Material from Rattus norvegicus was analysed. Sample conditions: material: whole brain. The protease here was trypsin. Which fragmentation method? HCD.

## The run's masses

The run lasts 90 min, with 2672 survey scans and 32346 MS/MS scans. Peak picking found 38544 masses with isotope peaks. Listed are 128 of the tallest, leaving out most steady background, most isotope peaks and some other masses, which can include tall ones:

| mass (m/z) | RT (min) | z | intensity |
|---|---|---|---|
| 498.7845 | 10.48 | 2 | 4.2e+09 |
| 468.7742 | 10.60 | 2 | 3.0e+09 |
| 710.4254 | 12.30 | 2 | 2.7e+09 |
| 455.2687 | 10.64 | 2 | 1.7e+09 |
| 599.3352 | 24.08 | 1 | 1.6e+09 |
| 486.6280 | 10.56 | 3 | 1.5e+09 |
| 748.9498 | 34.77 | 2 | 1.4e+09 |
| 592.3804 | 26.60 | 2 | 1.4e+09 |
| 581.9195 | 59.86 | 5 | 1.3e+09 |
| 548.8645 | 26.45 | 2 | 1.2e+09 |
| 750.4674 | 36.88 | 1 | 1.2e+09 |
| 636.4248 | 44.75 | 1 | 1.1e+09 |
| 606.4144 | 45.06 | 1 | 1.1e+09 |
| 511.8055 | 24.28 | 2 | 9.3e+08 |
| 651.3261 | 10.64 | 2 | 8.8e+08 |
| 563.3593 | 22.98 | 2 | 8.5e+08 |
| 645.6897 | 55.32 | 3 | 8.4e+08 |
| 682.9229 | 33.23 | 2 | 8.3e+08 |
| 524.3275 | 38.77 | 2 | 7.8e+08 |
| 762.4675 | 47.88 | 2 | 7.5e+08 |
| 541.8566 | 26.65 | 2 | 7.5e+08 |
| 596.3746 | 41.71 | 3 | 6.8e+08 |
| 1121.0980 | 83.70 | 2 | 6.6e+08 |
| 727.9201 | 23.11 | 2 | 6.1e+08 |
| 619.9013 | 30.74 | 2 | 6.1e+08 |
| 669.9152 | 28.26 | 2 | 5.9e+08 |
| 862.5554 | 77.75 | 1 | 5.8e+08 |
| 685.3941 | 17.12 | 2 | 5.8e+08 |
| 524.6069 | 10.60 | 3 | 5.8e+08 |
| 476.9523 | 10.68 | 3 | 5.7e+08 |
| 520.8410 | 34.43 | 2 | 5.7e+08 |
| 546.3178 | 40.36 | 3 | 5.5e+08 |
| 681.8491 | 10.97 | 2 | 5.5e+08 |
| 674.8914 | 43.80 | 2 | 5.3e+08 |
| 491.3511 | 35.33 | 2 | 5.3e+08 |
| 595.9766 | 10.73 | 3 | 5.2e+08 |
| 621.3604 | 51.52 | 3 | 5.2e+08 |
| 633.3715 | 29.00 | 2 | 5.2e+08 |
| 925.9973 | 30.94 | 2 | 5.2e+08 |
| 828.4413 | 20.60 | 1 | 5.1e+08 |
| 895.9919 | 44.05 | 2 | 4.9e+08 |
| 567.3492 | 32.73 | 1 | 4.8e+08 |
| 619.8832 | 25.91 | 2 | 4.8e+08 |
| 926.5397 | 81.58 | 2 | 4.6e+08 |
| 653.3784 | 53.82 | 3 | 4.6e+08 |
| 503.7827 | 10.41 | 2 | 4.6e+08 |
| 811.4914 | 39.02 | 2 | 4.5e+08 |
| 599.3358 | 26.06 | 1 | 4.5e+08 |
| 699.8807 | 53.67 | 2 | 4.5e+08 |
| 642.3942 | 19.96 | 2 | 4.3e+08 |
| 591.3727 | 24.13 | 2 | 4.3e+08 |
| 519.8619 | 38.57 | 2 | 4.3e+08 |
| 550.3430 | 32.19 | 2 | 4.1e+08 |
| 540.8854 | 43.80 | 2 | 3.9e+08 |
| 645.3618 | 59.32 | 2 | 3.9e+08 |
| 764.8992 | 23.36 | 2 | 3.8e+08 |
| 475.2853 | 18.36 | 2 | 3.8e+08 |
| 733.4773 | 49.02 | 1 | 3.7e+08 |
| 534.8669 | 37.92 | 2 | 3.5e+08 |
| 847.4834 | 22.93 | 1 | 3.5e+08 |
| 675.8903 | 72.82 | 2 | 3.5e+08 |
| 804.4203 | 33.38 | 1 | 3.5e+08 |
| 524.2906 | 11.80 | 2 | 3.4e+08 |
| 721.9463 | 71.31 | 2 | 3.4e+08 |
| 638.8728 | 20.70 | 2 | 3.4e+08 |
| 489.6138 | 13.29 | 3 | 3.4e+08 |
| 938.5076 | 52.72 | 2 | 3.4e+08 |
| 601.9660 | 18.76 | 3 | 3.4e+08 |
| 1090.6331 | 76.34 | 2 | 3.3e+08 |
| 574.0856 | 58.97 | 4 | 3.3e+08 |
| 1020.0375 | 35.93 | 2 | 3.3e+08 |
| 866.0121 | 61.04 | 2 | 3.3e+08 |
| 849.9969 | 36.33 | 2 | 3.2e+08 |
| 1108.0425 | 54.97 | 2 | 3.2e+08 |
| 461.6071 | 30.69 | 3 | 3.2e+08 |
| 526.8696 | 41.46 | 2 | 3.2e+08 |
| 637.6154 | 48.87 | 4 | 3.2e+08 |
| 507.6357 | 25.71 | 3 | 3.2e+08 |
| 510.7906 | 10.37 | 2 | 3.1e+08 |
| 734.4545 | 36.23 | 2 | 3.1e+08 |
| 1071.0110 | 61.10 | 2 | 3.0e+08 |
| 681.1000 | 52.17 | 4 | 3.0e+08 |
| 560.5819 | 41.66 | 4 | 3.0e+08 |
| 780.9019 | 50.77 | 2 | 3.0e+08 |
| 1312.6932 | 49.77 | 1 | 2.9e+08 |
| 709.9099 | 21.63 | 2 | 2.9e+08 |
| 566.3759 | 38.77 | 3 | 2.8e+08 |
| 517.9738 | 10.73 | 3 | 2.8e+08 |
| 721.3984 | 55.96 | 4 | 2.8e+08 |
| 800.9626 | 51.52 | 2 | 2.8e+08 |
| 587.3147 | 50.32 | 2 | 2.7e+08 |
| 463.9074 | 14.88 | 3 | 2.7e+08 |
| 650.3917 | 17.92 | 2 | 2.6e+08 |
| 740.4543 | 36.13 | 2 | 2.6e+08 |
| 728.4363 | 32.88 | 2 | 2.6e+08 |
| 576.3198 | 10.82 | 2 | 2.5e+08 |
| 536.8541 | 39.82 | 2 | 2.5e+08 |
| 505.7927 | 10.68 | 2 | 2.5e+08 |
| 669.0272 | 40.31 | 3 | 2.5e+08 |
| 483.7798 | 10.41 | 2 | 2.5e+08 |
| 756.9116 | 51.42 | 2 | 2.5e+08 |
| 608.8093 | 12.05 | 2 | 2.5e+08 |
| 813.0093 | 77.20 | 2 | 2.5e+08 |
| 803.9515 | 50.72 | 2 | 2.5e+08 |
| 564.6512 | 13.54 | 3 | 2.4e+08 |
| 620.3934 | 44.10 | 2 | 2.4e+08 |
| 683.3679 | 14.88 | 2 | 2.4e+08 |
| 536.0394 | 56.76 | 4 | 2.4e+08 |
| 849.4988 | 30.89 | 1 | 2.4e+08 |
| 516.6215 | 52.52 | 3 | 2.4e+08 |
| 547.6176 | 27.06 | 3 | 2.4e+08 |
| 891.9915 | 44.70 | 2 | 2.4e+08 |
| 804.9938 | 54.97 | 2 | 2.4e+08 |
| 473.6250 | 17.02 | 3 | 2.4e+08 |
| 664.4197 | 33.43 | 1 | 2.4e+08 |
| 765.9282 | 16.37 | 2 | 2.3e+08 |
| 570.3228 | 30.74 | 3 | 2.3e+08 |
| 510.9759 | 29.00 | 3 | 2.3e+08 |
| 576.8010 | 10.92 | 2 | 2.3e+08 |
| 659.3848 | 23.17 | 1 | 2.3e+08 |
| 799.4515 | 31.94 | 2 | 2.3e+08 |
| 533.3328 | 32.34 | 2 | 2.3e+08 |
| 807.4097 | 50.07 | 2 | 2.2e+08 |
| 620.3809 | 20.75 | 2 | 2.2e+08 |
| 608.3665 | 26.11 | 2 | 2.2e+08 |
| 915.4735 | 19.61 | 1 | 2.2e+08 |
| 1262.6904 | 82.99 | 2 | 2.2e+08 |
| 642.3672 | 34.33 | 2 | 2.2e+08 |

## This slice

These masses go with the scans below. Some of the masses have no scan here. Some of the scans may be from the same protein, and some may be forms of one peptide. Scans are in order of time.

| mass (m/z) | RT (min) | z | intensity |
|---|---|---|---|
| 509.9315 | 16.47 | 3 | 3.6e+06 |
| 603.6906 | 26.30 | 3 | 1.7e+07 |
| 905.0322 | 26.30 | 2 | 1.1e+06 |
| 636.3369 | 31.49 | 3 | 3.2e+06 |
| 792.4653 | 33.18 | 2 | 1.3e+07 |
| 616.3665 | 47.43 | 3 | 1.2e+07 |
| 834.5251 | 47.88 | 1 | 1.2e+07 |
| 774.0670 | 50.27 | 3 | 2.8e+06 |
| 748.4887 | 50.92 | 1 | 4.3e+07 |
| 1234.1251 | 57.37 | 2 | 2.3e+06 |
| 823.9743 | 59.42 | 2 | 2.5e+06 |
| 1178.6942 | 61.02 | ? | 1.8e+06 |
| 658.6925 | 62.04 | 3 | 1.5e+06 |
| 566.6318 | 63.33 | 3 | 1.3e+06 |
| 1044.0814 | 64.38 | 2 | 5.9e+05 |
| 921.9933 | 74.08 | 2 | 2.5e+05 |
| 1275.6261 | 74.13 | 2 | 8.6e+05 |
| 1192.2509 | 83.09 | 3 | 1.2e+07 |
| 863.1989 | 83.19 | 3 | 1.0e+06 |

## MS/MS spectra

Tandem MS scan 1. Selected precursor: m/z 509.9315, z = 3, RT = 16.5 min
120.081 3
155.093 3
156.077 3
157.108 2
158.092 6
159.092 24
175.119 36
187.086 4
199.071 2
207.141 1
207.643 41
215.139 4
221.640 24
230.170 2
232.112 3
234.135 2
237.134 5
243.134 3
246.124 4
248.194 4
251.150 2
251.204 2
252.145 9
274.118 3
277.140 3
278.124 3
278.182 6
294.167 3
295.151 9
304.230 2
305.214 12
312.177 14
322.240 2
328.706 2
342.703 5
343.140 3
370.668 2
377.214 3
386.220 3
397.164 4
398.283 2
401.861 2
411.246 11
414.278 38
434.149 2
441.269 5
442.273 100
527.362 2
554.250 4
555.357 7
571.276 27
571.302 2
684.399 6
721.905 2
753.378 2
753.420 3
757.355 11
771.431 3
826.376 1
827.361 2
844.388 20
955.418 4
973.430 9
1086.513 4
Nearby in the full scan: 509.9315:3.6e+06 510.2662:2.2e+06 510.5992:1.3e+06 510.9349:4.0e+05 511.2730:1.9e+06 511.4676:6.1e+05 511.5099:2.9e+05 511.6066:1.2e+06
Match: [+304.2071]-HLESWC[+57.0215]VHR (prob. 99%)
Fragment annotation:
120.081 3 ?
155.093 3 ?
156.077 3 ?
157.108 2 y1-H2O
158.092 6 y1-NH3
159.092 24 imm W
175.119 36 y1
187.086 4 ?
199.071 2 ?
207.141 1 ?
207.643 41 ?
215.139 4 internal LE-CO
221.640 24 b1 2+
230.170 2 ?
232.112 3 ?
234.135 2 ?
237.134 5 internal VH
243.134 3 internal LE
246.124 4 internal SW-CO
248.194 4 ?
251.150 2 ?
251.204 2 ?
252.145 9 ?
274.118 3 internal SW
277.140 3 ?
278.124 3 ?
278.182 6 b2 2+
294.167 3 y2-H2O
295.151 9 y2-NH3
304.230 2 ?
305.214 12 whole tag
312.177 14 y2
322.240 2 ?
328.706 2 ?
342.703 5 b3 2+
343.140 3 ?
370.668 2 y5-NH3 2+
377.214 3 b4-H2O 2+
386.220 3 b4 2+
397.164 4 internal C[+57.0215]VH
398.283 2 ?
401.861 2 ?
411.246 11 y3
414.278 38 a1
434.149 2 internal SWC[+57.0215]
441.269 5 ?
442.273 100 b1
527.362 2 a2
554.250 4 y4-NH3
555.357 7 b2
571.276 27 y4
571.302 2 ?
684.399 6 b3
721.905 2 ?
753.378 2 ?
753.420 3 b4-H2O
757.355 11 y5
771.431 3 b4
826.376 1 y6-H2O
827.361 2 y6-NH3
844.388 20 y6
955.418 4 y7-H2O
973.430 9 y7
1086.513 4 y8

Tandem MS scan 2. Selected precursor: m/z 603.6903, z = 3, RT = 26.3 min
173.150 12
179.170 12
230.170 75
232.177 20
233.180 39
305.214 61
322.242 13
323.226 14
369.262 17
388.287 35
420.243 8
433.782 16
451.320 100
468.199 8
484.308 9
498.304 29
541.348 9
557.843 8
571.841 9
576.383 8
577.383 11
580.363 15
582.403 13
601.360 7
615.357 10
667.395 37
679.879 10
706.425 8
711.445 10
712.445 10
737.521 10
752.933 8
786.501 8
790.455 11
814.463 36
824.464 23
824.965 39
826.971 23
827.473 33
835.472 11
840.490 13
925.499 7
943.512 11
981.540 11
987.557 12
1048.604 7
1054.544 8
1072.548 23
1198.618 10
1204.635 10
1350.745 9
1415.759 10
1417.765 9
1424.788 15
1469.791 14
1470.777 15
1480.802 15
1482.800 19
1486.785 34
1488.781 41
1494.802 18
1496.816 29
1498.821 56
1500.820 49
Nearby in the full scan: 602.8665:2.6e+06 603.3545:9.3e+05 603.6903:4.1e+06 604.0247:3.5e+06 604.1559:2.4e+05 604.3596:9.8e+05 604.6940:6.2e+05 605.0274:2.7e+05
Match: [+304.2071]-K[+304.2071]EEFSEK[+304.2071] (prob. 99%)
Fragment annotation:
173.150 12 ?
179.170 12 ?
230.170 75 ?
232.177 20 ?
233.180 39 ?
305.214 61 whole tag
322.242 13 ?
323.226 14 ?
369.262 17 b1 2+
388.287 35 ?
420.243 8 ?
433.782 16 b2 2+
451.320 100 y1
468.199 8 ?
484.308 9 ?
498.304 29 b3 2+
541.348 9 ?
557.843 8 ?
571.841 9 b4 2+
576.383 8 ?
577.383 11 ?
580.363 15 y2
582.403 13 ?
601.360 7 ?
615.357 10 b5 2+
667.395 37 y3
679.879 10 b6 2+
706.425 8 ?
711.445 10 ?
712.445 10 ?
737.521 10 b1
752.933 8 ?
786.501 8 ?
790.455 11 ?
814.463 36 y4
824.464 23 ?
824.965 39 ?
826.971 23 ?
827.473 33 ?
835.472 11 ?
840.490 13 ?
925.499 7 y5-H2O
943.512 11 y5
981.540 11 ?
987.557 12 ?
1048.604 7 ?
1054.544 8 y6-H2O
1072.548 23 y6
1198.618 10 ?
1204.635 10 ?
1350.745 9 ?
1415.759 10 ?
1417.765 9 ?
1424.788 15 ?
1469.791 14 ?
1470.777 15 ?
1480.802 15 ?
1482.800 19 ?
1486.785 34 ?
1488.781 41 ?
1494.802 18 ?
1496.816 29 ?
1498.821 56 ?
1500.820 49 ?

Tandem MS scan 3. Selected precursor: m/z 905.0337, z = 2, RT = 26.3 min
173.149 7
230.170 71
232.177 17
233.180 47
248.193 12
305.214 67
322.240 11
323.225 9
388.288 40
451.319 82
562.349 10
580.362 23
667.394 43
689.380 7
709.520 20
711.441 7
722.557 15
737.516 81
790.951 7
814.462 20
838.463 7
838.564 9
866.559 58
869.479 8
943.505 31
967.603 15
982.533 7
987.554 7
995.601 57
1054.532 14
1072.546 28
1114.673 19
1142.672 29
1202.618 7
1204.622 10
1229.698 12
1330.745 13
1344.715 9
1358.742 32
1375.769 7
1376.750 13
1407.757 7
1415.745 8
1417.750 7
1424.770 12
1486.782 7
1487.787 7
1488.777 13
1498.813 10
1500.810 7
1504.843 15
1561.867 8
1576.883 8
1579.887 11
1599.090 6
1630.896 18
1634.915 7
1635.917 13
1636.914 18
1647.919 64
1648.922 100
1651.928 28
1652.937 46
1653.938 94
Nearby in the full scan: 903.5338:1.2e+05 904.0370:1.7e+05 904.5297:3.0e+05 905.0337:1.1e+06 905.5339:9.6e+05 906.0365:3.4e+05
Same neutral mass as scan 2, in a different charge state and at about the same time. Recurring here: that scan's b1, y1, y2, y3, y4, y5 and y6.
Match: [+304.2071]-K[+304.2071]EEFSEK[+304.2071] (prob. 99%)
Fragment annotation:
173.149 7 ?
230.170 71 ?
232.177 17 ?
233.180 47 ?
248.193 12 ?
305.214 67 whole tag
322.240 11 ?
323.225 9 ?
388.288 40 ?
451.319 82 y1
562.349 10 y2-H2O
580.362 23 y2
667.394 43 y3
689.380 7 ?
709.520 20 a1
711.441 7 ?
722.557 15 ?
737.516 81 b1
790.951 7 ?
814.462 20 y4
838.463 7 ?
838.564 9 a2
866.559 58 b2
869.479 8 ?
943.505 31 y5
967.603 15 a3
982.533 7 ?
987.554 7 ?
995.601 57 b3
1054.532 14 y6-H2O
1072.546 28 y6
1114.673 19 a4
1142.672 29 b4
1202.618 7 ?
1204.622 10 ?
1229.698 12 b5
1330.745 13 a6
1344.715 9 ?
1358.742 32 b6
1375.769 7 ?
1376.750 13 ?
1407.757 7 ?
1415.745 8 ?
1417.750 7 ?
1424.770 12 ?
1486.782 7 ?
1487.787 7 ?
1488.777 13 ?
1498.813 10 ?
1500.810 7 ?
1504.843 15 ?
1561.867 8 ?
1576.883 8 ?
1579.887 11 ?
1599.090 6 ?
1630.896 18 ?
1634.915 7 ?
1635.917 13 ?
1636.914 18 ?
1647.919 64 ?
1648.922 100 ?
1651.928 28 ?
1652.937 46 ?
1653.938 94 ?

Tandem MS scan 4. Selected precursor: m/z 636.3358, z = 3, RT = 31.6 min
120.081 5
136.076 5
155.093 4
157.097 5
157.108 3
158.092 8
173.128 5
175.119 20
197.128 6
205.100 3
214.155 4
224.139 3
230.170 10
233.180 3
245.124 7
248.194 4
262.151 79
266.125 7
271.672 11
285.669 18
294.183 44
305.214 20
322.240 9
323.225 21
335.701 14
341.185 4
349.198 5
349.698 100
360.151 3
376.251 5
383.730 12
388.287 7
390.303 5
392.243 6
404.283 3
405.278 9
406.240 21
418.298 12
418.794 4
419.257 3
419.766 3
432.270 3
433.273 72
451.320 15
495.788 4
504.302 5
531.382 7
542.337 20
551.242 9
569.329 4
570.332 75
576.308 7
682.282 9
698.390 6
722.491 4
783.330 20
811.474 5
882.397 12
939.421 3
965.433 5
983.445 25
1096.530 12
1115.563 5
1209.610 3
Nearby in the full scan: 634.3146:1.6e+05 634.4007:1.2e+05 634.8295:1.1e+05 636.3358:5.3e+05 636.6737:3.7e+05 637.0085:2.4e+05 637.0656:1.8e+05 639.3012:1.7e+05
Match: [+304.2071]-QHQLITVTMSSDSR (prob. 99%)
Fragment annotation:
120.081 5 ?
136.076 5 ?
155.093 4 ?
157.097 5 ?
157.108 3 y1-H2O
158.092 8 y1-NH3
173.128 5 ?
175.119 20 y1
197.128 6 ?
205.100 3 ?
214.155 4 ?
224.139 3 ?
230.170 10 ?
233.180 3 ?
245.124 7 y2-NH3
248.194 4 ?
262.151 79 y2
266.125 7 internal HQ
271.672 11 ?
285.669 18 b2 2+
294.183 44 ?
305.214 20 whole tag
322.240 9 ?
323.225 21 ?
335.701 14 ?
341.185 4 b3-NH3 2+
349.198 5 ?
349.698 100 b3 2+
360.151 3 y3-NH3
376.251 5 ?
383.730 12 ?
388.287 7 ?
390.303 5 ?
392.243 6 ?
404.283 3 ?
405.278 9 a1
406.240 21 b4 2+
418.298 12 ?
418.794 4 ?
419.257 3 ?
419.766 3 ?
432.270 3 ?
433.273 72 b1
451.320 15 ?
495.788 4 ?
504.302 5 b6-H2O 2+
531.382 7 ?
542.337 20 a2
551.242 9 y5
569.329 4 ?
570.332 75 b2
576.308 7 ?
682.282 9 y6
698.390 6 b3
722.491 4 ?
783.330 20 y7
811.474 5 b4
882.397 12 y8
939.421 3 ?
965.433 5 y9-H2O
983.445 25 y9
1096.530 12 y10
1115.563 5 ?
1209.610 3 y11

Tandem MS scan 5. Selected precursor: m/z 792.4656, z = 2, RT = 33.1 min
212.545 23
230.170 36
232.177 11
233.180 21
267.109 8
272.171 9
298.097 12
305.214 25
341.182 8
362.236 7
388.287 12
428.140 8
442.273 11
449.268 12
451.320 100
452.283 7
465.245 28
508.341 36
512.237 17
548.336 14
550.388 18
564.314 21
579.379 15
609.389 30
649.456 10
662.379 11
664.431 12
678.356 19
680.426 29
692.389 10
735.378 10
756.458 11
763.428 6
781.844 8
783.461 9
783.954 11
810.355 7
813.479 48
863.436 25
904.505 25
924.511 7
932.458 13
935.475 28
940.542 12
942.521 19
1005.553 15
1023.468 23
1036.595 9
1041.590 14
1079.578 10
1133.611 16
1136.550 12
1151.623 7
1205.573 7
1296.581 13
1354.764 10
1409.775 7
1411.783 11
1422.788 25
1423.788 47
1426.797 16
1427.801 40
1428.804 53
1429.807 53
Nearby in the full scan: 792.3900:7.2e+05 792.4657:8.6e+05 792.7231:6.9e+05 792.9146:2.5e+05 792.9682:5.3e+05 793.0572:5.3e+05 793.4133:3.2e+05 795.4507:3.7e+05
Match: [+304.2071]-GSVNELTQK[+304.2071] (prob. 99%)
Fragment annotation:
212.545 23 ?
230.170 36 ?
232.177 11 ?
233.180 21 ?
267.109 8 ?
272.171 9 ?
298.097 12 ?
305.214 25 whole tag
341.182 8 ?
362.236 7 b1
388.287 12 ?
428.140 8 ?
442.273 11 ?
449.268 12 b2
451.320 100 y1
452.283 7 ?
465.245 28 ?
508.341 36 ?
512.237 17 ?
548.336 14 b3
550.388 18 ?
564.314 21 ?
579.379 15 y2
609.389 30 ?
649.456 10 ?
662.379 11 b4
664.431 12 ?
678.356 19 ?
680.426 29 y3
692.389 10 ?
735.378 10 ?
756.458 11 ?
763.428 6 ?
781.844 8 ?
783.461 9 precursor-H2O 2+
783.954 11 precursor-NH3 2+
810.355 7 ?
813.479 48 ?
863.436 25 ?
904.505 25 b6
924.511 7 ?
932.458 13 ?
935.475 28 ?
940.542 12 ?
942.521 19 ?
1005.553 15 b7
1023.468 23 ?
1036.595 9 y6
1041.590 14 ?
1079.578 10 ?
1133.611 16 b8
1136.550 12 ?
1151.623 7 ?
1205.573 7 ?
1296.581 13 ?
1354.764 10 ?
1409.775 7 ?
1411.783 11 ?
1422.788 25 ?
1423.788 47 ?
1426.797 16 ?
1427.801 40 ?
1428.804 53 ?
1429.807 53 ?
Looks chimeric with: [+304.2071]-C[+57.0215]VNGQC[+57.0215]IC[+57.0215]HEGFTGK[+304.2071] (3+, m/z 792.39): y2 508.341, b2 564.314, y3 609.389, b3 678.356, b4 735.378, y4 756.458, y5 813.479, b5 863.436, y6 942.521, b6 1023.468, y7 1079.578, b7 1136.550, b8 1296.581

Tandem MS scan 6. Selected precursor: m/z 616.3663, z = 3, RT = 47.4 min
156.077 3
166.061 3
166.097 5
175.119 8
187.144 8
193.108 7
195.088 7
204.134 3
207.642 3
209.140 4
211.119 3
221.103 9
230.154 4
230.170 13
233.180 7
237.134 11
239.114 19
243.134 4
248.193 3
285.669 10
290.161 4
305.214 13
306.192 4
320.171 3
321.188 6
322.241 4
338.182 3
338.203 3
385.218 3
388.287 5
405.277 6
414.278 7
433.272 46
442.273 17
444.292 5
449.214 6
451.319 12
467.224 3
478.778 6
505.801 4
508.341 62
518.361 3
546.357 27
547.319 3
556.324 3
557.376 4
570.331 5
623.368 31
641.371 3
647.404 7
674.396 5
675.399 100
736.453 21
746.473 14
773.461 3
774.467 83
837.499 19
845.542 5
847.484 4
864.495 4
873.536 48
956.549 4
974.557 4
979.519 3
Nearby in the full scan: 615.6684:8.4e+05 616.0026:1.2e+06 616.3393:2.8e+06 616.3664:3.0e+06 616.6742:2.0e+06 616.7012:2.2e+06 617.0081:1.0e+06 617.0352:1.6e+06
Match: [+304.2071]-QLEVVHTLDGK[+304.2071] (prob. 99%)
Fragment annotation:
156.077 3 ?
166.061 3 ?
166.097 5 ?
175.119 8 ?
187.144 8 ?
193.108 7 ?
195.088 7 ?
204.134 3 ?
207.642 3 ?
209.140 4 internal VH-CO
211.119 3 internal HT-CO
221.103 9 internal HT-H2O
230.154 4 ?
230.170 13 ?
233.180 7 ?
237.134 11 internal VH
239.114 19 internal HT
243.134 4 internal LE
248.193 3 ?
285.669 10 ?
290.161 4 ?
305.214 13 whole tag
306.192 4 ?
320.171 3 internal VHT-H2O
321.188 6 ?
322.241 4 ?
338.182 3 internal VHT
338.203 3 ?
385.218 3 ?
388.287 5 ?
405.277 6 a1
414.278 7 ?
433.272 46 b1
442.273 17 ?
444.292 5 ?
449.214 6 ?
451.319 12 y1
467.224 3 internal HTLD
478.778 6 y6-H2O 2+
505.801 4 b6 2+
508.341 62 y2
518.361 3 a2
546.357 27 b2
547.319 3 b7-H2O 2+
556.324 3 b7 2+
557.376 4 ?
570.331 5 ?
623.368 31 y3
641.371 3 ?
647.404 7 a3
674.396 5 ?
675.399 100 b3
736.453 21 y4
746.473 14 a4
773.461 3 ?
774.467 83 b4
837.499 19 y5
845.542 5 a5
847.484 4 ?
864.495 4 ?
873.536 48 b5
956.549 4 y6-H2O
974.557 4 y6
979.519 3 ?

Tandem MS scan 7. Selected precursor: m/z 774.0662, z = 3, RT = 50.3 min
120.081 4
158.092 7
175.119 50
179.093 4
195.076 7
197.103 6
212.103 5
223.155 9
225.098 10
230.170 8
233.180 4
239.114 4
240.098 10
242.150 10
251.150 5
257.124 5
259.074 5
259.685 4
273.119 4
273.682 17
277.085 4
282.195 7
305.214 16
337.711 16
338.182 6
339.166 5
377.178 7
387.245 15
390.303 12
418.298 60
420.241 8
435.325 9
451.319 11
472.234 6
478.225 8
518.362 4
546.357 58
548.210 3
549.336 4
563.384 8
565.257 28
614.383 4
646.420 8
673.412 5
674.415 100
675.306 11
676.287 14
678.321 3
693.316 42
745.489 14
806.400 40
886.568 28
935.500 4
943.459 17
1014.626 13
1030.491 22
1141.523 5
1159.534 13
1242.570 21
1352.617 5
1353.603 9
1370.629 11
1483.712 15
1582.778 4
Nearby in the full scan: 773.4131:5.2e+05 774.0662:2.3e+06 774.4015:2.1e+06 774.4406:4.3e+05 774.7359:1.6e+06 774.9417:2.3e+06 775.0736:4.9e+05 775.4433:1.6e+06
Match: [+304.2071]-LQQVLQM[+15.9949]ESHIQSTSDR (prob. 99%)
Fragment annotation:
120.081 4 ?
158.092 7 y1-NH3
175.119 50 y1
179.093 4 ?
195.076 7 ?
197.103 6 internal SH-CO
212.103 5 ?
223.155 9 internal HI-CO
225.098 10 internal SH
230.170 8 ?
233.180 4 ?
239.114 4 ?
240.098 10 ?
242.150 10 internal LQ
251.150 5 internal HI
257.124 5 internal QQ
259.074 5 internal M[+15.9949]E-H2O
259.685 4 ?
273.119 4 y2-NH3
273.682 17 ?
277.085 4 internal M[+15.9949]E
282.195 7 ?
305.214 16 whole tag
337.711 16 ?
338.182 6 internal SHI
339.166 5 ?
377.178 7 y3
387.245 15 ?
390.303 12 a1
418.298 60 b1
420.241 8 ?
435.325 9 ?
451.319 11 ?
472.234 6 y8 2+
478.225 8 y4
518.362 4 a2
546.357 58 b2
548.210 3 ?
549.336 4 ?
563.384 8 ?
565.257 28 y5
614.383 4 ?
646.420 8 a3
673.412 5 ?
674.415 100 b3
675.306 11 y6-H2O
676.287 14 y6-NH3
678.321 3 ?
693.316 42 y6
745.489 14 ?
806.400 40 y7
886.568 28 b5
935.500 4 ?
943.459 17 y8
1014.626 13 b6
1030.491 22 y9
1141.523 5 y10-H2O
1159.534 13 y10
1242.570 21 y11-CH4SO
1352.617 5 ?
1353.603 9 ?
1370.629 11 y12-CH4SO
1483.712 15 y13-CH4SO
1582.778 4 y14-CH4SO

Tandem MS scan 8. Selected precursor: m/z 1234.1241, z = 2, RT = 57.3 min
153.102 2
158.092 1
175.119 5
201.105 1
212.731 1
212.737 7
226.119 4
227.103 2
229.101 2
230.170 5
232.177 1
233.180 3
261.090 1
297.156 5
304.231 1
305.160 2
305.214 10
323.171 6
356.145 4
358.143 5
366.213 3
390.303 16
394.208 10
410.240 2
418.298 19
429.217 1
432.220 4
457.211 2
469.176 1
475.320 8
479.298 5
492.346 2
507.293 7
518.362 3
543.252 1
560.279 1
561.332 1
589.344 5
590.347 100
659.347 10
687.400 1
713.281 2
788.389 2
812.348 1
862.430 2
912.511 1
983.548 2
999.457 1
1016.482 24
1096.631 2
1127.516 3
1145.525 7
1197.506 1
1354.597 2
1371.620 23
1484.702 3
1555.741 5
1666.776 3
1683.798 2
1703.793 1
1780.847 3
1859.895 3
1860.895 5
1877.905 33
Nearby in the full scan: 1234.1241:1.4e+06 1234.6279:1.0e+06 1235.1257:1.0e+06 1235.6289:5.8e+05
Match: [+304.2071]-IGDPPQALPEEPMEVQGAER (prob. 99%)
Fragment annotation:
153.102 2 ?
158.092 1 y1-NH3
175.119 5 y1
201.105 1 internal PM-CO
212.731 1 ?
212.737 7 ?
226.119 4 internal PQ
227.103 2 internal PE
229.101 2 internal PM
230.170 5 ?
232.177 1 ?
233.180 3 ?
261.090 1 internal ME
297.156 5 internal PQA
304.231 1 ?
305.160 2 ?
305.214 10 whole tag
323.171 6 internal PPQ
356.145 4 internal PEE
358.143 5 internal EPM
366.213 3 ?
390.303 16 a1
394.208 10 internal PPQA
410.240 2 internal PQAL
418.298 19 b1
429.217 1 ?
432.220 4 y4
457.211 2 internal PMEV
469.176 1 ?
475.320 8 b2
479.298 5 ?
492.346 2 ?
507.293 7 internal PPQAL
518.362 3 ?
543.252 1 y5-NH3
560.279 1 y5
561.332 1 ?
589.344 5 ?
590.347 100 b3
659.347 10 y6
687.400 1 b4
713.281 2 internal PEEPME
788.389 2 y7
812.348 1 ?
862.430 2 ?
912.511 1 b6
983.548 2 b7
999.457 1 y9-NH3
1016.482 24 y9
1096.631 2 b8
1127.516 3 y10-H2O
1145.525 7 y10
1197.506 1 ?
1354.597 2 y12-NH3
1371.620 23 y12
1484.702 3 y13
1555.741 5 y14
1666.776 3 y15-NH3
1683.798 2 y15
1703.793 1 ?
1780.847 3 y16
1859.895 3 y17-H2O
1860.895 5 y17-H2O M+1
1877.905 33 y17

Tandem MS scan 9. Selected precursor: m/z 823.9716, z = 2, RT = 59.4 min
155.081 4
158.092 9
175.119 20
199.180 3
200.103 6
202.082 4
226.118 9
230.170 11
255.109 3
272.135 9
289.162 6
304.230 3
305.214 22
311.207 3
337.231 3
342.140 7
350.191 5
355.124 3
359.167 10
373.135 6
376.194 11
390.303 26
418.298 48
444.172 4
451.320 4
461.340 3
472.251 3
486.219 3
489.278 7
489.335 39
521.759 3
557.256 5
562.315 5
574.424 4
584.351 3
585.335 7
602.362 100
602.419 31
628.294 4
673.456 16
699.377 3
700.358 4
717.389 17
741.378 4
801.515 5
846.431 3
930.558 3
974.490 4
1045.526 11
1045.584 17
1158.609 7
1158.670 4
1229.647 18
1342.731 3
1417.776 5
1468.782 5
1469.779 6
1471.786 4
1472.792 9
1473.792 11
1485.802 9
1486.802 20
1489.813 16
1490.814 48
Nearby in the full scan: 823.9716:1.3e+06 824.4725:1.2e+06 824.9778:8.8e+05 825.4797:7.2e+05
Match: [+304.2071]-LALAQEDLISNR (prob. 99%)
Fragment annotation:
155.081 4 ?
158.092 9 y1-NH3
175.119 20 y1
199.180 3 ?
200.103 6 internal AQ
202.082 4 internal SN
226.118 9 ?
230.170 11 ?
255.109 3 ?
272.135 9 y2-NH3
289.162 6 y2
304.230 3 ?
305.214 22 whole tag
311.207 3 ?
337.231 3 ?
342.140 7 ?
350.191 5 y6-H2O 2+
355.124 3 internal QED-H2O
359.167 10 y3-NH3
373.135 6 internal QED
376.194 11 y3
390.303 26 a1
418.298 48 b1
444.172 4 internal AQED
451.320 4 ?
461.340 3 a2
472.251 3 y4-NH3
486.219 3 internal QEDL
489.278 7 y4
489.335 39 b2
521.759 3 ?
557.256 5 ?
562.315 5 ?
574.424 4 a3
584.351 3 y5-H2O
585.335 7 y5-NH3
602.362 100 y5
602.419 31 b3
628.294 4 ?
673.456 16 b4
699.377 3 y6-H2O
700.358 4 y6-NH3
717.389 17 y6
741.378 4 ?
801.515 5 b5
846.431 3 y7
930.558 3 b6
974.490 4 y8
1045.526 11 y9
1045.584 17 b7
1158.609 7 y10
1158.670 4 b8
1229.647 18 y11
1342.731 3 ?
1417.776 5 ?
1468.782 5 ?
1469.779 6 ?
1471.786 4 ?
1472.792 9 ?
1473.792 11 ?
1485.802 9 ?
1486.802 20 ?
1489.813 16 ?
1490.814 48 ?

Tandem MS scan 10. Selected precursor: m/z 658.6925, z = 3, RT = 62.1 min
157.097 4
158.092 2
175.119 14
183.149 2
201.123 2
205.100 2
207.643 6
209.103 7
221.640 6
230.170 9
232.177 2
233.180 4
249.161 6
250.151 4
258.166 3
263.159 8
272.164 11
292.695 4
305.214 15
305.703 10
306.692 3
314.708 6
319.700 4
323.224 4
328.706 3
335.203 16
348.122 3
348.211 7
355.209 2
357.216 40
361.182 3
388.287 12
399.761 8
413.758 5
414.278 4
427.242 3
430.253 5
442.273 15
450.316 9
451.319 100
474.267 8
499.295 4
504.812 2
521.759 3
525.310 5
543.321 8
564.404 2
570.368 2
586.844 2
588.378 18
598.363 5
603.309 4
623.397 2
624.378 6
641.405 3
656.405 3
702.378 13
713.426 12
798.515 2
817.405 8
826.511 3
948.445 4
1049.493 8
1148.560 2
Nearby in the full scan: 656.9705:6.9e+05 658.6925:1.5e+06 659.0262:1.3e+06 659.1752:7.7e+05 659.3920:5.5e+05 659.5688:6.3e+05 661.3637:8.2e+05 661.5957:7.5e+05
Match: [+304.2071]-HTLGLVTMDVELADR (prob. 99%)
Fragment annotation:
157.097 4 ?
158.092 2 y1-NH3
175.119 14 y1
183.149 2 ?
201.123 2 internal VT
205.100 2 ?
207.643 6 ?
209.103 7 ?
221.640 6 b1 2+
230.170 9 ?
232.177 2 ?
233.180 4 ?
249.161 6 ?
250.151 4 ?
258.166 3 ?
263.159 8 b2-H2O 2+
272.164 11 b2 2+
292.695 4 ?
305.214 15 whole tag
305.703 10 ?
306.692 3 ?
314.708 6 ?
319.700 4 b3-H2O 2+
323.224 4 ?
328.706 3 b3 2+
335.203 16 ?
348.122 3 internal TMD
348.211 7 b4-H2O 2+
355.209 2 ?
357.216 40 b4 2+
361.182 3 y3
388.287 12 ?
399.761 8 ?
413.758 5 b5 2+
414.278 4 a1
427.242 3 ?
430.253 5 ?
442.273 15 b1
450.316 9 ?
451.319 100 ?
474.267 8 y4
499.295 4 ?
504.812 2 b7-H2O 2+
521.759 3 ?
525.310 5 b2-H2O
543.321 8 b2
564.404 2 ?
570.368 2 ?
586.844 2 ?
588.378 18 ?
598.363 5 ?
603.309 4 y5
623.397 2 ?
624.378 6 ?
641.405 3 ?
656.405 3 b3
702.378 13 y6
713.426 12 b4
798.515 2 a5
817.405 8 y7
826.511 3 b5
948.445 4 y8
1049.493 8 y9
1148.560 2 y10

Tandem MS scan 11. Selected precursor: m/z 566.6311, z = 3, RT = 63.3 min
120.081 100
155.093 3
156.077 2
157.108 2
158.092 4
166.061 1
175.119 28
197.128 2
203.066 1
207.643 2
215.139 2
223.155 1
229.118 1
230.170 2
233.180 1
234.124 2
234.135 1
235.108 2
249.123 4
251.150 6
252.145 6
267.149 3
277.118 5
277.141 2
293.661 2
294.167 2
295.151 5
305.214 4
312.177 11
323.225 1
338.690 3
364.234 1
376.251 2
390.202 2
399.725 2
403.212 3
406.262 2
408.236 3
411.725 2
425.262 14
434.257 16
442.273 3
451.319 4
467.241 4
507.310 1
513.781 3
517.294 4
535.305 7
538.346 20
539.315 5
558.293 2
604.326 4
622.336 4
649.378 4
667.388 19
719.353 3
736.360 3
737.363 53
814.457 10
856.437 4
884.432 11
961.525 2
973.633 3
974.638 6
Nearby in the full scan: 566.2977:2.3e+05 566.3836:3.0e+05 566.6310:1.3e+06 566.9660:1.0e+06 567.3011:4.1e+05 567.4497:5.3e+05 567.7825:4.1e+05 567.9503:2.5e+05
Match: [+304.2071]-ETSDFFEILHR (prob. 99%)
Fragment annotation:
120.081 100 imm F
155.093 3 ?
156.077 2 ?
157.108 2 y1-H2O
158.092 4 y1-NH3
166.061 1 ?
175.119 28 y1
197.128 2 ?
203.066 1 internal SD
207.643 2 ?
215.139 2 ?
223.155 1 internal LH-CO
229.118 1 ?
230.170 2 ?
233.180 1 ?
234.124 2 ?
234.135 1 ?
235.108 2 ?
249.123 4 internal FE-CO
251.150 6 internal LH
252.145 6 ?
267.149 3 ?
277.118 5 internal FE
277.141 2 ?
293.661 2 ?
294.167 2 y2-H2O
295.151 5 y2-NH3
305.214 4 whole tag
312.177 11 y2
323.225 1 ?
338.690 3 ?
364.234 1 internal ILH
376.251 2 ?
390.202 2 internal FEI
399.725 2 ?
403.212 3 ?
406.262 2 a1
408.236 3 y3-NH3
411.725 2 ?
425.262 14 y3
434.257 16 b1
442.273 3 ?
451.319 4 ?
467.241 4 ?
507.310 1 a2
513.781 3 ?
517.294 4 b2-H2O
535.305 7 b2
538.346 20 y4
539.315 5 ?
558.293 2 ?
604.326 4 b3-H2O
622.336 4 b3
649.378 4 y5-H2O
667.388 19 y5
719.353 3 b4-H2O
736.360 3 ?
737.363 53 b4
814.457 10 y6
856.437 4 a5
884.432 11 b5
961.525 2 y7
973.633 3 ?
974.638 6 ?

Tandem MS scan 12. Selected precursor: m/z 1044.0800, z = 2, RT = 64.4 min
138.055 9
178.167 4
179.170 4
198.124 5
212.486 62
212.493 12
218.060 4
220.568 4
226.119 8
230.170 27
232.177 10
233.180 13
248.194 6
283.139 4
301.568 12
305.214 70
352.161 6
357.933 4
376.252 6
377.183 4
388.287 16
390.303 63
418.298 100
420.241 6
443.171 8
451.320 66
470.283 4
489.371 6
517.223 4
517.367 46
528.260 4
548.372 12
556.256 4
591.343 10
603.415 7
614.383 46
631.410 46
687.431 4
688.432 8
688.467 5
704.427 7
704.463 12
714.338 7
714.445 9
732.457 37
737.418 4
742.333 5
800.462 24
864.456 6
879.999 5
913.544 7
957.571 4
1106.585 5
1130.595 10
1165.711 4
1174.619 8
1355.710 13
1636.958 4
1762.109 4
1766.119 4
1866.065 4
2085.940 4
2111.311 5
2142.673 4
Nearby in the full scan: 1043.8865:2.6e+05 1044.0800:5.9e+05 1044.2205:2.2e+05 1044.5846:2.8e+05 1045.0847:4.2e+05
Match: [+304.2071]-IVNTPQGC[+57.0215]LWYK[+304.2071] (prob. 99%)
Fragment annotation:
138.055 9 ?
178.167 4 ?
179.170 4 ?
198.124 5 internal PQ-CO
212.486 62 ?
212.493 12 ?
218.060 4 internal GC[+57.0215]
220.568 4 ?
226.119 8 internal PQ
230.170 27 ?
232.177 10 ?
233.180 13 ?
248.194 6 ?
283.139 4 internal PQG
301.568 12 ?
305.214 70 whole tag
352.161 6 ?
357.933 4 ?
376.252 6 ?
377.183 4 ?
388.287 16 ?
390.303 63 a1
418.298 100 b1
420.241 6 ?
443.171 8 internal PQGC[+57.0215]
451.320 66 y1
470.283 4 ?
489.371 6 a2
517.223 4 internal GC[+57.0215]LW
517.367 46 b2
528.260 4 ?
548.372 12 ?
556.256 4 internal PQGC[+57.0215]L
591.343 10 ?
603.415 7 a3
614.383 46 y2
631.410 46 b3
687.431 4 ?
688.432 8 ?
688.467 5 ?
704.427 7 ?
704.463 12 a4
714.338 7 ?
714.445 9 b4-H2O
732.457 37 b4
737.418 4 ?
742.333 5 internal PQGC[+57.0215]LW
800.462 24 y3
864.456 6 ?
879.999 5 ?
913.544 7 y4
957.571 4 b6
1106.585 5 ?
1130.595 10 y6
1165.711 4 ?
1174.619 8 b8
1355.710 13 y8
1636.958 4 ?
1762.109 4 ?
1766.119 4 ?
1866.065 4 ?
2085.940 4 ?
2111.311 5 ?
2142.673 4 ?

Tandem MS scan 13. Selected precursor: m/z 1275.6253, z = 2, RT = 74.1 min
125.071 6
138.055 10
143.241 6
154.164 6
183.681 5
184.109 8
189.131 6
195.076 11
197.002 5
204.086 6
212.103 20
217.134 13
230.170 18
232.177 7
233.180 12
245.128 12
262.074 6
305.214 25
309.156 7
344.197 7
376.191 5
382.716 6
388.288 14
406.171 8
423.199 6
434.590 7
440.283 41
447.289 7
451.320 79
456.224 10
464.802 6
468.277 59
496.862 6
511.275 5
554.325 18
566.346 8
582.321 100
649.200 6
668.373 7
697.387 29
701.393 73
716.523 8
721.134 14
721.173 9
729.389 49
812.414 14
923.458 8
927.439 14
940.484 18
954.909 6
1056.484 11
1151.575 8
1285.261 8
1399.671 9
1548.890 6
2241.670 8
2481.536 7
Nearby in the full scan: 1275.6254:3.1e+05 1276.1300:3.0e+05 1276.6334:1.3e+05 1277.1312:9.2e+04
Match: [+304.2071]-YNFPNPNPFVEDDMDK[+304.2071] (prob. 99%)
Fragment annotation:
125.071 6 ?
138.055 10 ?
143.241 6 ?
154.164 6 ?
183.681 5 ?
184.109 8 internal PN-CO
189.131 6 ?
195.076 11 ?
197.002 5 ?
204.086 6 ?
212.103 20 internal PN
217.134 13 internal FP-CO
230.170 18 ?
232.177 7 ?
233.180 12 ?
245.128 12 internal FP
262.074 6 ?
305.214 25 whole tag
309.156 7 internal PNP
344.197 7 internal PFV
376.191 5 ?
382.716 6 ?
388.288 14 ?
406.171 8 ?
423.199 6 internal PNPN
434.590 7 ?
440.283 41 a1
447.289 7 ?
451.320 79 y1
456.224 10 internal FPNP
464.802 6 ?
468.277 59 b1
496.862 6 ?
511.275 5 ?
554.325 18 a2
566.346 8 y2
582.321 100 b2
649.200 6 ?
668.373 7 ?
697.387 29 y3
701.393 73 a3
716.523 8 ?
721.134 14 ?
721.173 9 ?
729.389 49 b3
812.414 14 y4
923.458 8 b5-NH3
927.439 14 y5
940.484 18 b5
954.909 6 ?
1056.484 11 y6
1151.575 8 b7
1285.261 8 ?
1399.671 9 y9
1548.890 6 ?
2241.670 8 ?
2481.536 7 ?

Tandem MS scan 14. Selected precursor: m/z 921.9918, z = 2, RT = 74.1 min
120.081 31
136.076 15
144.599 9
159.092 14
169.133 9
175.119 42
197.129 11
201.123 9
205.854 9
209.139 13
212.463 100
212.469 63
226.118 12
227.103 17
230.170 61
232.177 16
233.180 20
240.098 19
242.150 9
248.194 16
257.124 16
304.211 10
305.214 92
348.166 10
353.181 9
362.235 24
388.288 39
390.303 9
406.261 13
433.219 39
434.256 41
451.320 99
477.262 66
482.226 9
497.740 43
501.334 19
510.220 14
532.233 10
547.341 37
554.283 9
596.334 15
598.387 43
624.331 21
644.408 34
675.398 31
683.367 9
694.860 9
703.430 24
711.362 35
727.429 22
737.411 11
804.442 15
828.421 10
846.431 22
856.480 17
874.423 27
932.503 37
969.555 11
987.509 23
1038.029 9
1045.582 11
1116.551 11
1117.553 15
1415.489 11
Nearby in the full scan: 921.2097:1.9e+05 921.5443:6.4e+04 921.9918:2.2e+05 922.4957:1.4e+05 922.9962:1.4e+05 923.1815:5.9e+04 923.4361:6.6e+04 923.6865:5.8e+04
Match: [+304.2071]-GDFSYLEEFK[+304.2071] (prob. 99%)
Fragment annotation:
120.081 31 imm F
136.076 15 imm Y
144.599 9 ?
159.092 14 ?
169.133 9 ?
175.119 42 ?
197.129 11 ?
201.123 9 ?
205.854 9 ?
209.139 13 ?
212.463 100 ?
212.469 63 ?
226.118 12 ?
227.103 17 ?
230.170 61 ?
232.177 16 ?
233.180 20 ?
240.098 19 ?
242.150 9 ?
248.194 16 ?
257.124 16 ?
304.211 10 ?
305.214 92 whole tag
348.166 10 ?
353.181 9 ?
362.235 24 b1
388.288 39 ?
390.303 9 ?
406.261 13 ?
433.219 39 ?
434.256 41 ?
451.320 99 y1
477.262 66 b2
482.226 9 ?
497.740 43 ?
501.334 19 ?
510.220 14 ?
532.233 10 ?
547.341 37 ?
554.283 9 ?
596.334 15 a3
598.387 43 y2
624.331 21 b3
644.408 34 ?
675.398 31 ?
683.367 9 a4
694.860 9 ?
703.430 24 ?
711.362 35 b4
727.429 22 y3
737.411 11 ?
804.442 15 ?
828.421 10 ?
846.431 22 a5
856.480 17 y4
874.423 27 b5
932.503 37 ?
969.555 11 y5
987.509 23 b6
1038.029 9 ?
1045.582 11 ?
1116.551 11 b7
1117.553 15 b7 M+1
1415.489 11 ?

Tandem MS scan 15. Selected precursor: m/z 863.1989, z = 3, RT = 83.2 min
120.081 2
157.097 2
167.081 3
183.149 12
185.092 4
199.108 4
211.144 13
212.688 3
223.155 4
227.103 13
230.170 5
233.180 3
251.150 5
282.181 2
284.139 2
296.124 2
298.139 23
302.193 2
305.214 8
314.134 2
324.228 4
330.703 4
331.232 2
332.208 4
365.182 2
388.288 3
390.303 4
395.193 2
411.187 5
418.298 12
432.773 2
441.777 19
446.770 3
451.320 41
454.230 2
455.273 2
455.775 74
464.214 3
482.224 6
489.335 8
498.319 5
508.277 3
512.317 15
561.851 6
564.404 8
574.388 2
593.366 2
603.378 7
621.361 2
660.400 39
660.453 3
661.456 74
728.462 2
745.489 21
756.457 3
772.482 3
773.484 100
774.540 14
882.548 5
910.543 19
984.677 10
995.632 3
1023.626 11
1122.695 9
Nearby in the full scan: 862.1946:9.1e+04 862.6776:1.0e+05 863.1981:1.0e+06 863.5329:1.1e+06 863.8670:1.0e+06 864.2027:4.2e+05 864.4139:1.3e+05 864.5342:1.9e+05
Match: [+304.2071]-LANGLHLVPSPEAPILPLK[+304.2071] (prob. 99%)
Fragment annotation:
120.081 2 ?
157.097 2 internal PS-CO
167.081 3 internal PS-H2O
183.149 12 internal PI-CO
185.092 4 internal PS
199.108 4 internal PE-CO
211.144 13 internal PI
212.688 3 ?
223.155 4 internal LH-CO
227.103 13 internal PE
230.170 5 ?
233.180 3 ?
251.150 5 internal LH
282.181 2 internal API
284.139 2 ?
296.124 2 internal SPE-H2O
298.139 23 internal PEA
302.193 2 ?
305.214 8 whole tag
314.134 2 internal SPE
324.228 4 internal PIL
330.703 4 ?
331.232 2 y3 2+
332.208 4 ?
365.182 2 ?
388.288 3 ?
390.303 4 a1
395.193 2 internal PEAP
411.187 5 internal PSPE
418.298 12 b1
432.773 2 ?
441.777 19 ?
446.770 3 b6-H2O 2+
451.320 41 y1
454.230 2 ?
455.273 2 ?
455.775 74 b6 2+
464.214 3 ?
482.224 6 internal PSPEA
489.335 8 b2
498.319 5 ?
508.277 3 internal PEAPI
512.317 15 b7 2+
561.851 6 b8 2+
564.404 8 y2
574.388 2 ?
593.366 2 ?
603.378 7 b3
621.361 2 internal PEAPIL
660.400 39 b4
660.453 3 ?
661.456 74 y3
728.462 2 ?
745.489 21 a5
756.457 3 b5-NH3
772.482 3 ?
773.484 100 b5
774.540 14 y4
882.548 5 a6
910.543 19 b6
984.677 10 y6
995.632 3 a7
1023.626 11 b7
1122.695 9 b8

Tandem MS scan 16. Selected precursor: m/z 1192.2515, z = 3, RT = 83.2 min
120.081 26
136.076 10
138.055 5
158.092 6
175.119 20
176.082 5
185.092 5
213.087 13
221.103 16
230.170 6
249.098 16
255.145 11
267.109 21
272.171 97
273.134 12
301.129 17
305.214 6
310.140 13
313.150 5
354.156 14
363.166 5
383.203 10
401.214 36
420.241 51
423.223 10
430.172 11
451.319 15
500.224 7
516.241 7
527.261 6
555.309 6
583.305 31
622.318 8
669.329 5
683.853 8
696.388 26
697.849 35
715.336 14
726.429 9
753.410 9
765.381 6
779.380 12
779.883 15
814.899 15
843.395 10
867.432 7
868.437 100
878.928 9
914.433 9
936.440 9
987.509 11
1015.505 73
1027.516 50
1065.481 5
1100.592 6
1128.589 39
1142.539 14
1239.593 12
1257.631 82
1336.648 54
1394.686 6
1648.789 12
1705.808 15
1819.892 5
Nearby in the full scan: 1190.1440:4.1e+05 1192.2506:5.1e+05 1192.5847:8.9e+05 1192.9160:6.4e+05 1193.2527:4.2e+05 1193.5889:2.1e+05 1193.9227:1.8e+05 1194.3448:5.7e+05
Match: [+304.2071]-DYLGDFIEHYAQLGPSQPPDLAQAQDEPR (prob. 99%)
Fragment annotation:
120.081 26 imm F
136.076 10 imm Y
138.055 5 ?
158.092 6 y1-NH3
175.119 20 y1
176.082 5 ?
185.092 5 internal PS
213.087 13 internal PD
221.103 16 ?
230.170 6 ?
249.098 16 internal EH-H2O
255.145 11 y2-NH3
267.109 21 internal EH
272.171 97 y2
273.134 12 internal HY-CO
301.129 17 internal HY
305.214 6 whole tag
310.140 13 internal PPD
313.150 5 internal PSQ
354.156 14 ?
363.166 5 internal YAQ
383.203 10 y3-H2O
401.214 36 y3
420.241 51 b1
423.223 10 internal PPDL
430.172 11 internal EHY
451.319 15 ?
500.224 7 internal HYAQ
516.241 7 y4
527.261 6 internal FIEH
555.309 6 a2
583.305 31 b2
622.318 8 internal PPDLAQ
669.329 5 ?
683.853 8 ?
696.388 26 b3
697.849 35 b9 2+
715.336 14 y6
726.429 9 ?
753.410 9 b4
765.381 6 ?
779.380 12 b10 2+
779.883 15 b10 2+ M+1
814.899 15 b11 2+
843.395 10 y7
867.432 7 ?
868.437 100 b5
878.928 9 b12 2+
914.433 9 y8
936.440 9 ?
987.509 11 a6
1015.505 73 b6
1027.516 50 y9
1065.481 5 ?
1100.592 6 a7
1128.589 39 b7
1142.539 14 y10
1239.593 12 y11
1257.631 82 b8
1336.648 54 y12
1394.686 6 b9
1648.789 12 y15
1705.808 15 y16
1819.892 5 ?

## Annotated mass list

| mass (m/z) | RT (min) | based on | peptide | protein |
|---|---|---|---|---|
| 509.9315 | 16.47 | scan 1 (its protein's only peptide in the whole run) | [+304.2071]-HLESWC[+57.0215]VHR | Ndufb9 (rests on one peptide) |
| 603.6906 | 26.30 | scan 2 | [+304.2071]-K[+304.2071]EEFSEK[+304.2071] | Eea1 |
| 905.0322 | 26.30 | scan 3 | [+304.2071]-K[+304.2071]EEFSEK[+304.2071] | Eea1 |
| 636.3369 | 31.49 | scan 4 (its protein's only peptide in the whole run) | [+304.2071]-QHQLITVTMSSDSR | Pdhx (rests on one peptide) |
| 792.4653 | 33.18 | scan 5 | [+304.2071]-GSVNELTQK[+304.2071] | Eea1 |
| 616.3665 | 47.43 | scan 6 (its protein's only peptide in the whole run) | [+304.2071]-QLEVVHTLDGK[+304.2071] | Ufl1 (rests on one peptide) |
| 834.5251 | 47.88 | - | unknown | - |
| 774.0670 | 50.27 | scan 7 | [+304.2071]-LQQVLQM[+15.9949]ESHIQSTSDR | Kpnb1 |
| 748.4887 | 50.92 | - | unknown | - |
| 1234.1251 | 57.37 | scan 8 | [+304.2071]-IGDPPQALPEEPMEVQGAER | Bag6 |
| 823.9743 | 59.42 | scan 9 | [+304.2071]-LALAQEDLISNR | Eea1 |
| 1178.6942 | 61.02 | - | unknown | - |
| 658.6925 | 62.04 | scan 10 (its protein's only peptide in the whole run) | [+304.2071]-HTLGLVTMDVELADR | Anapc2 (rests on one peptide) |
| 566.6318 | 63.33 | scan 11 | [+304.2071]-ETSDFFEILHR | Spg11 |
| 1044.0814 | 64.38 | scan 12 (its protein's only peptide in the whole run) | [+304.2071]-IVNTPQGC[+57.0215]LWYK[+304.2071] | Nrdc (rests on one peptide) |
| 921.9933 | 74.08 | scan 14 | [+304.2071]-GDFSYLEEFK[+304.2071] | Spg11 |
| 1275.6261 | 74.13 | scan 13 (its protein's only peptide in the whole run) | [+304.2071]-YNFPNPNPFVEDDMDK[+304.2071] | Eif3d (rests on one peptide) |
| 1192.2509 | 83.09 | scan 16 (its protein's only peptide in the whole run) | [+304.2071]-DYLGDFIEHYAQLGPSQPPDLAQAQDEPR | Pura (rests on one peptide) |
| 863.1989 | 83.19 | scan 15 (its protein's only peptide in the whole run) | [+304.2071]-LANGLHLVPSPEAPILPLK[+304.2071] | Sash1 (rests on one peptide) |

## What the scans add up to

- Scans 2, 3, 5 and 9: 3 peptides of Early endosome antigen 1 (Eea1, A0A8I6AIN6). These scans cover residues 442-450, 1203-1214 and 1355-1361 of its 1558 residues.
- Scans 11 and 14: 2 peptides of SPG11 vesicle trafficking associated, spatacsin (Spg11, A0A0G2JZP7). These scans cover residues 1458-1468 and 2381-2390 of its 2465 residues.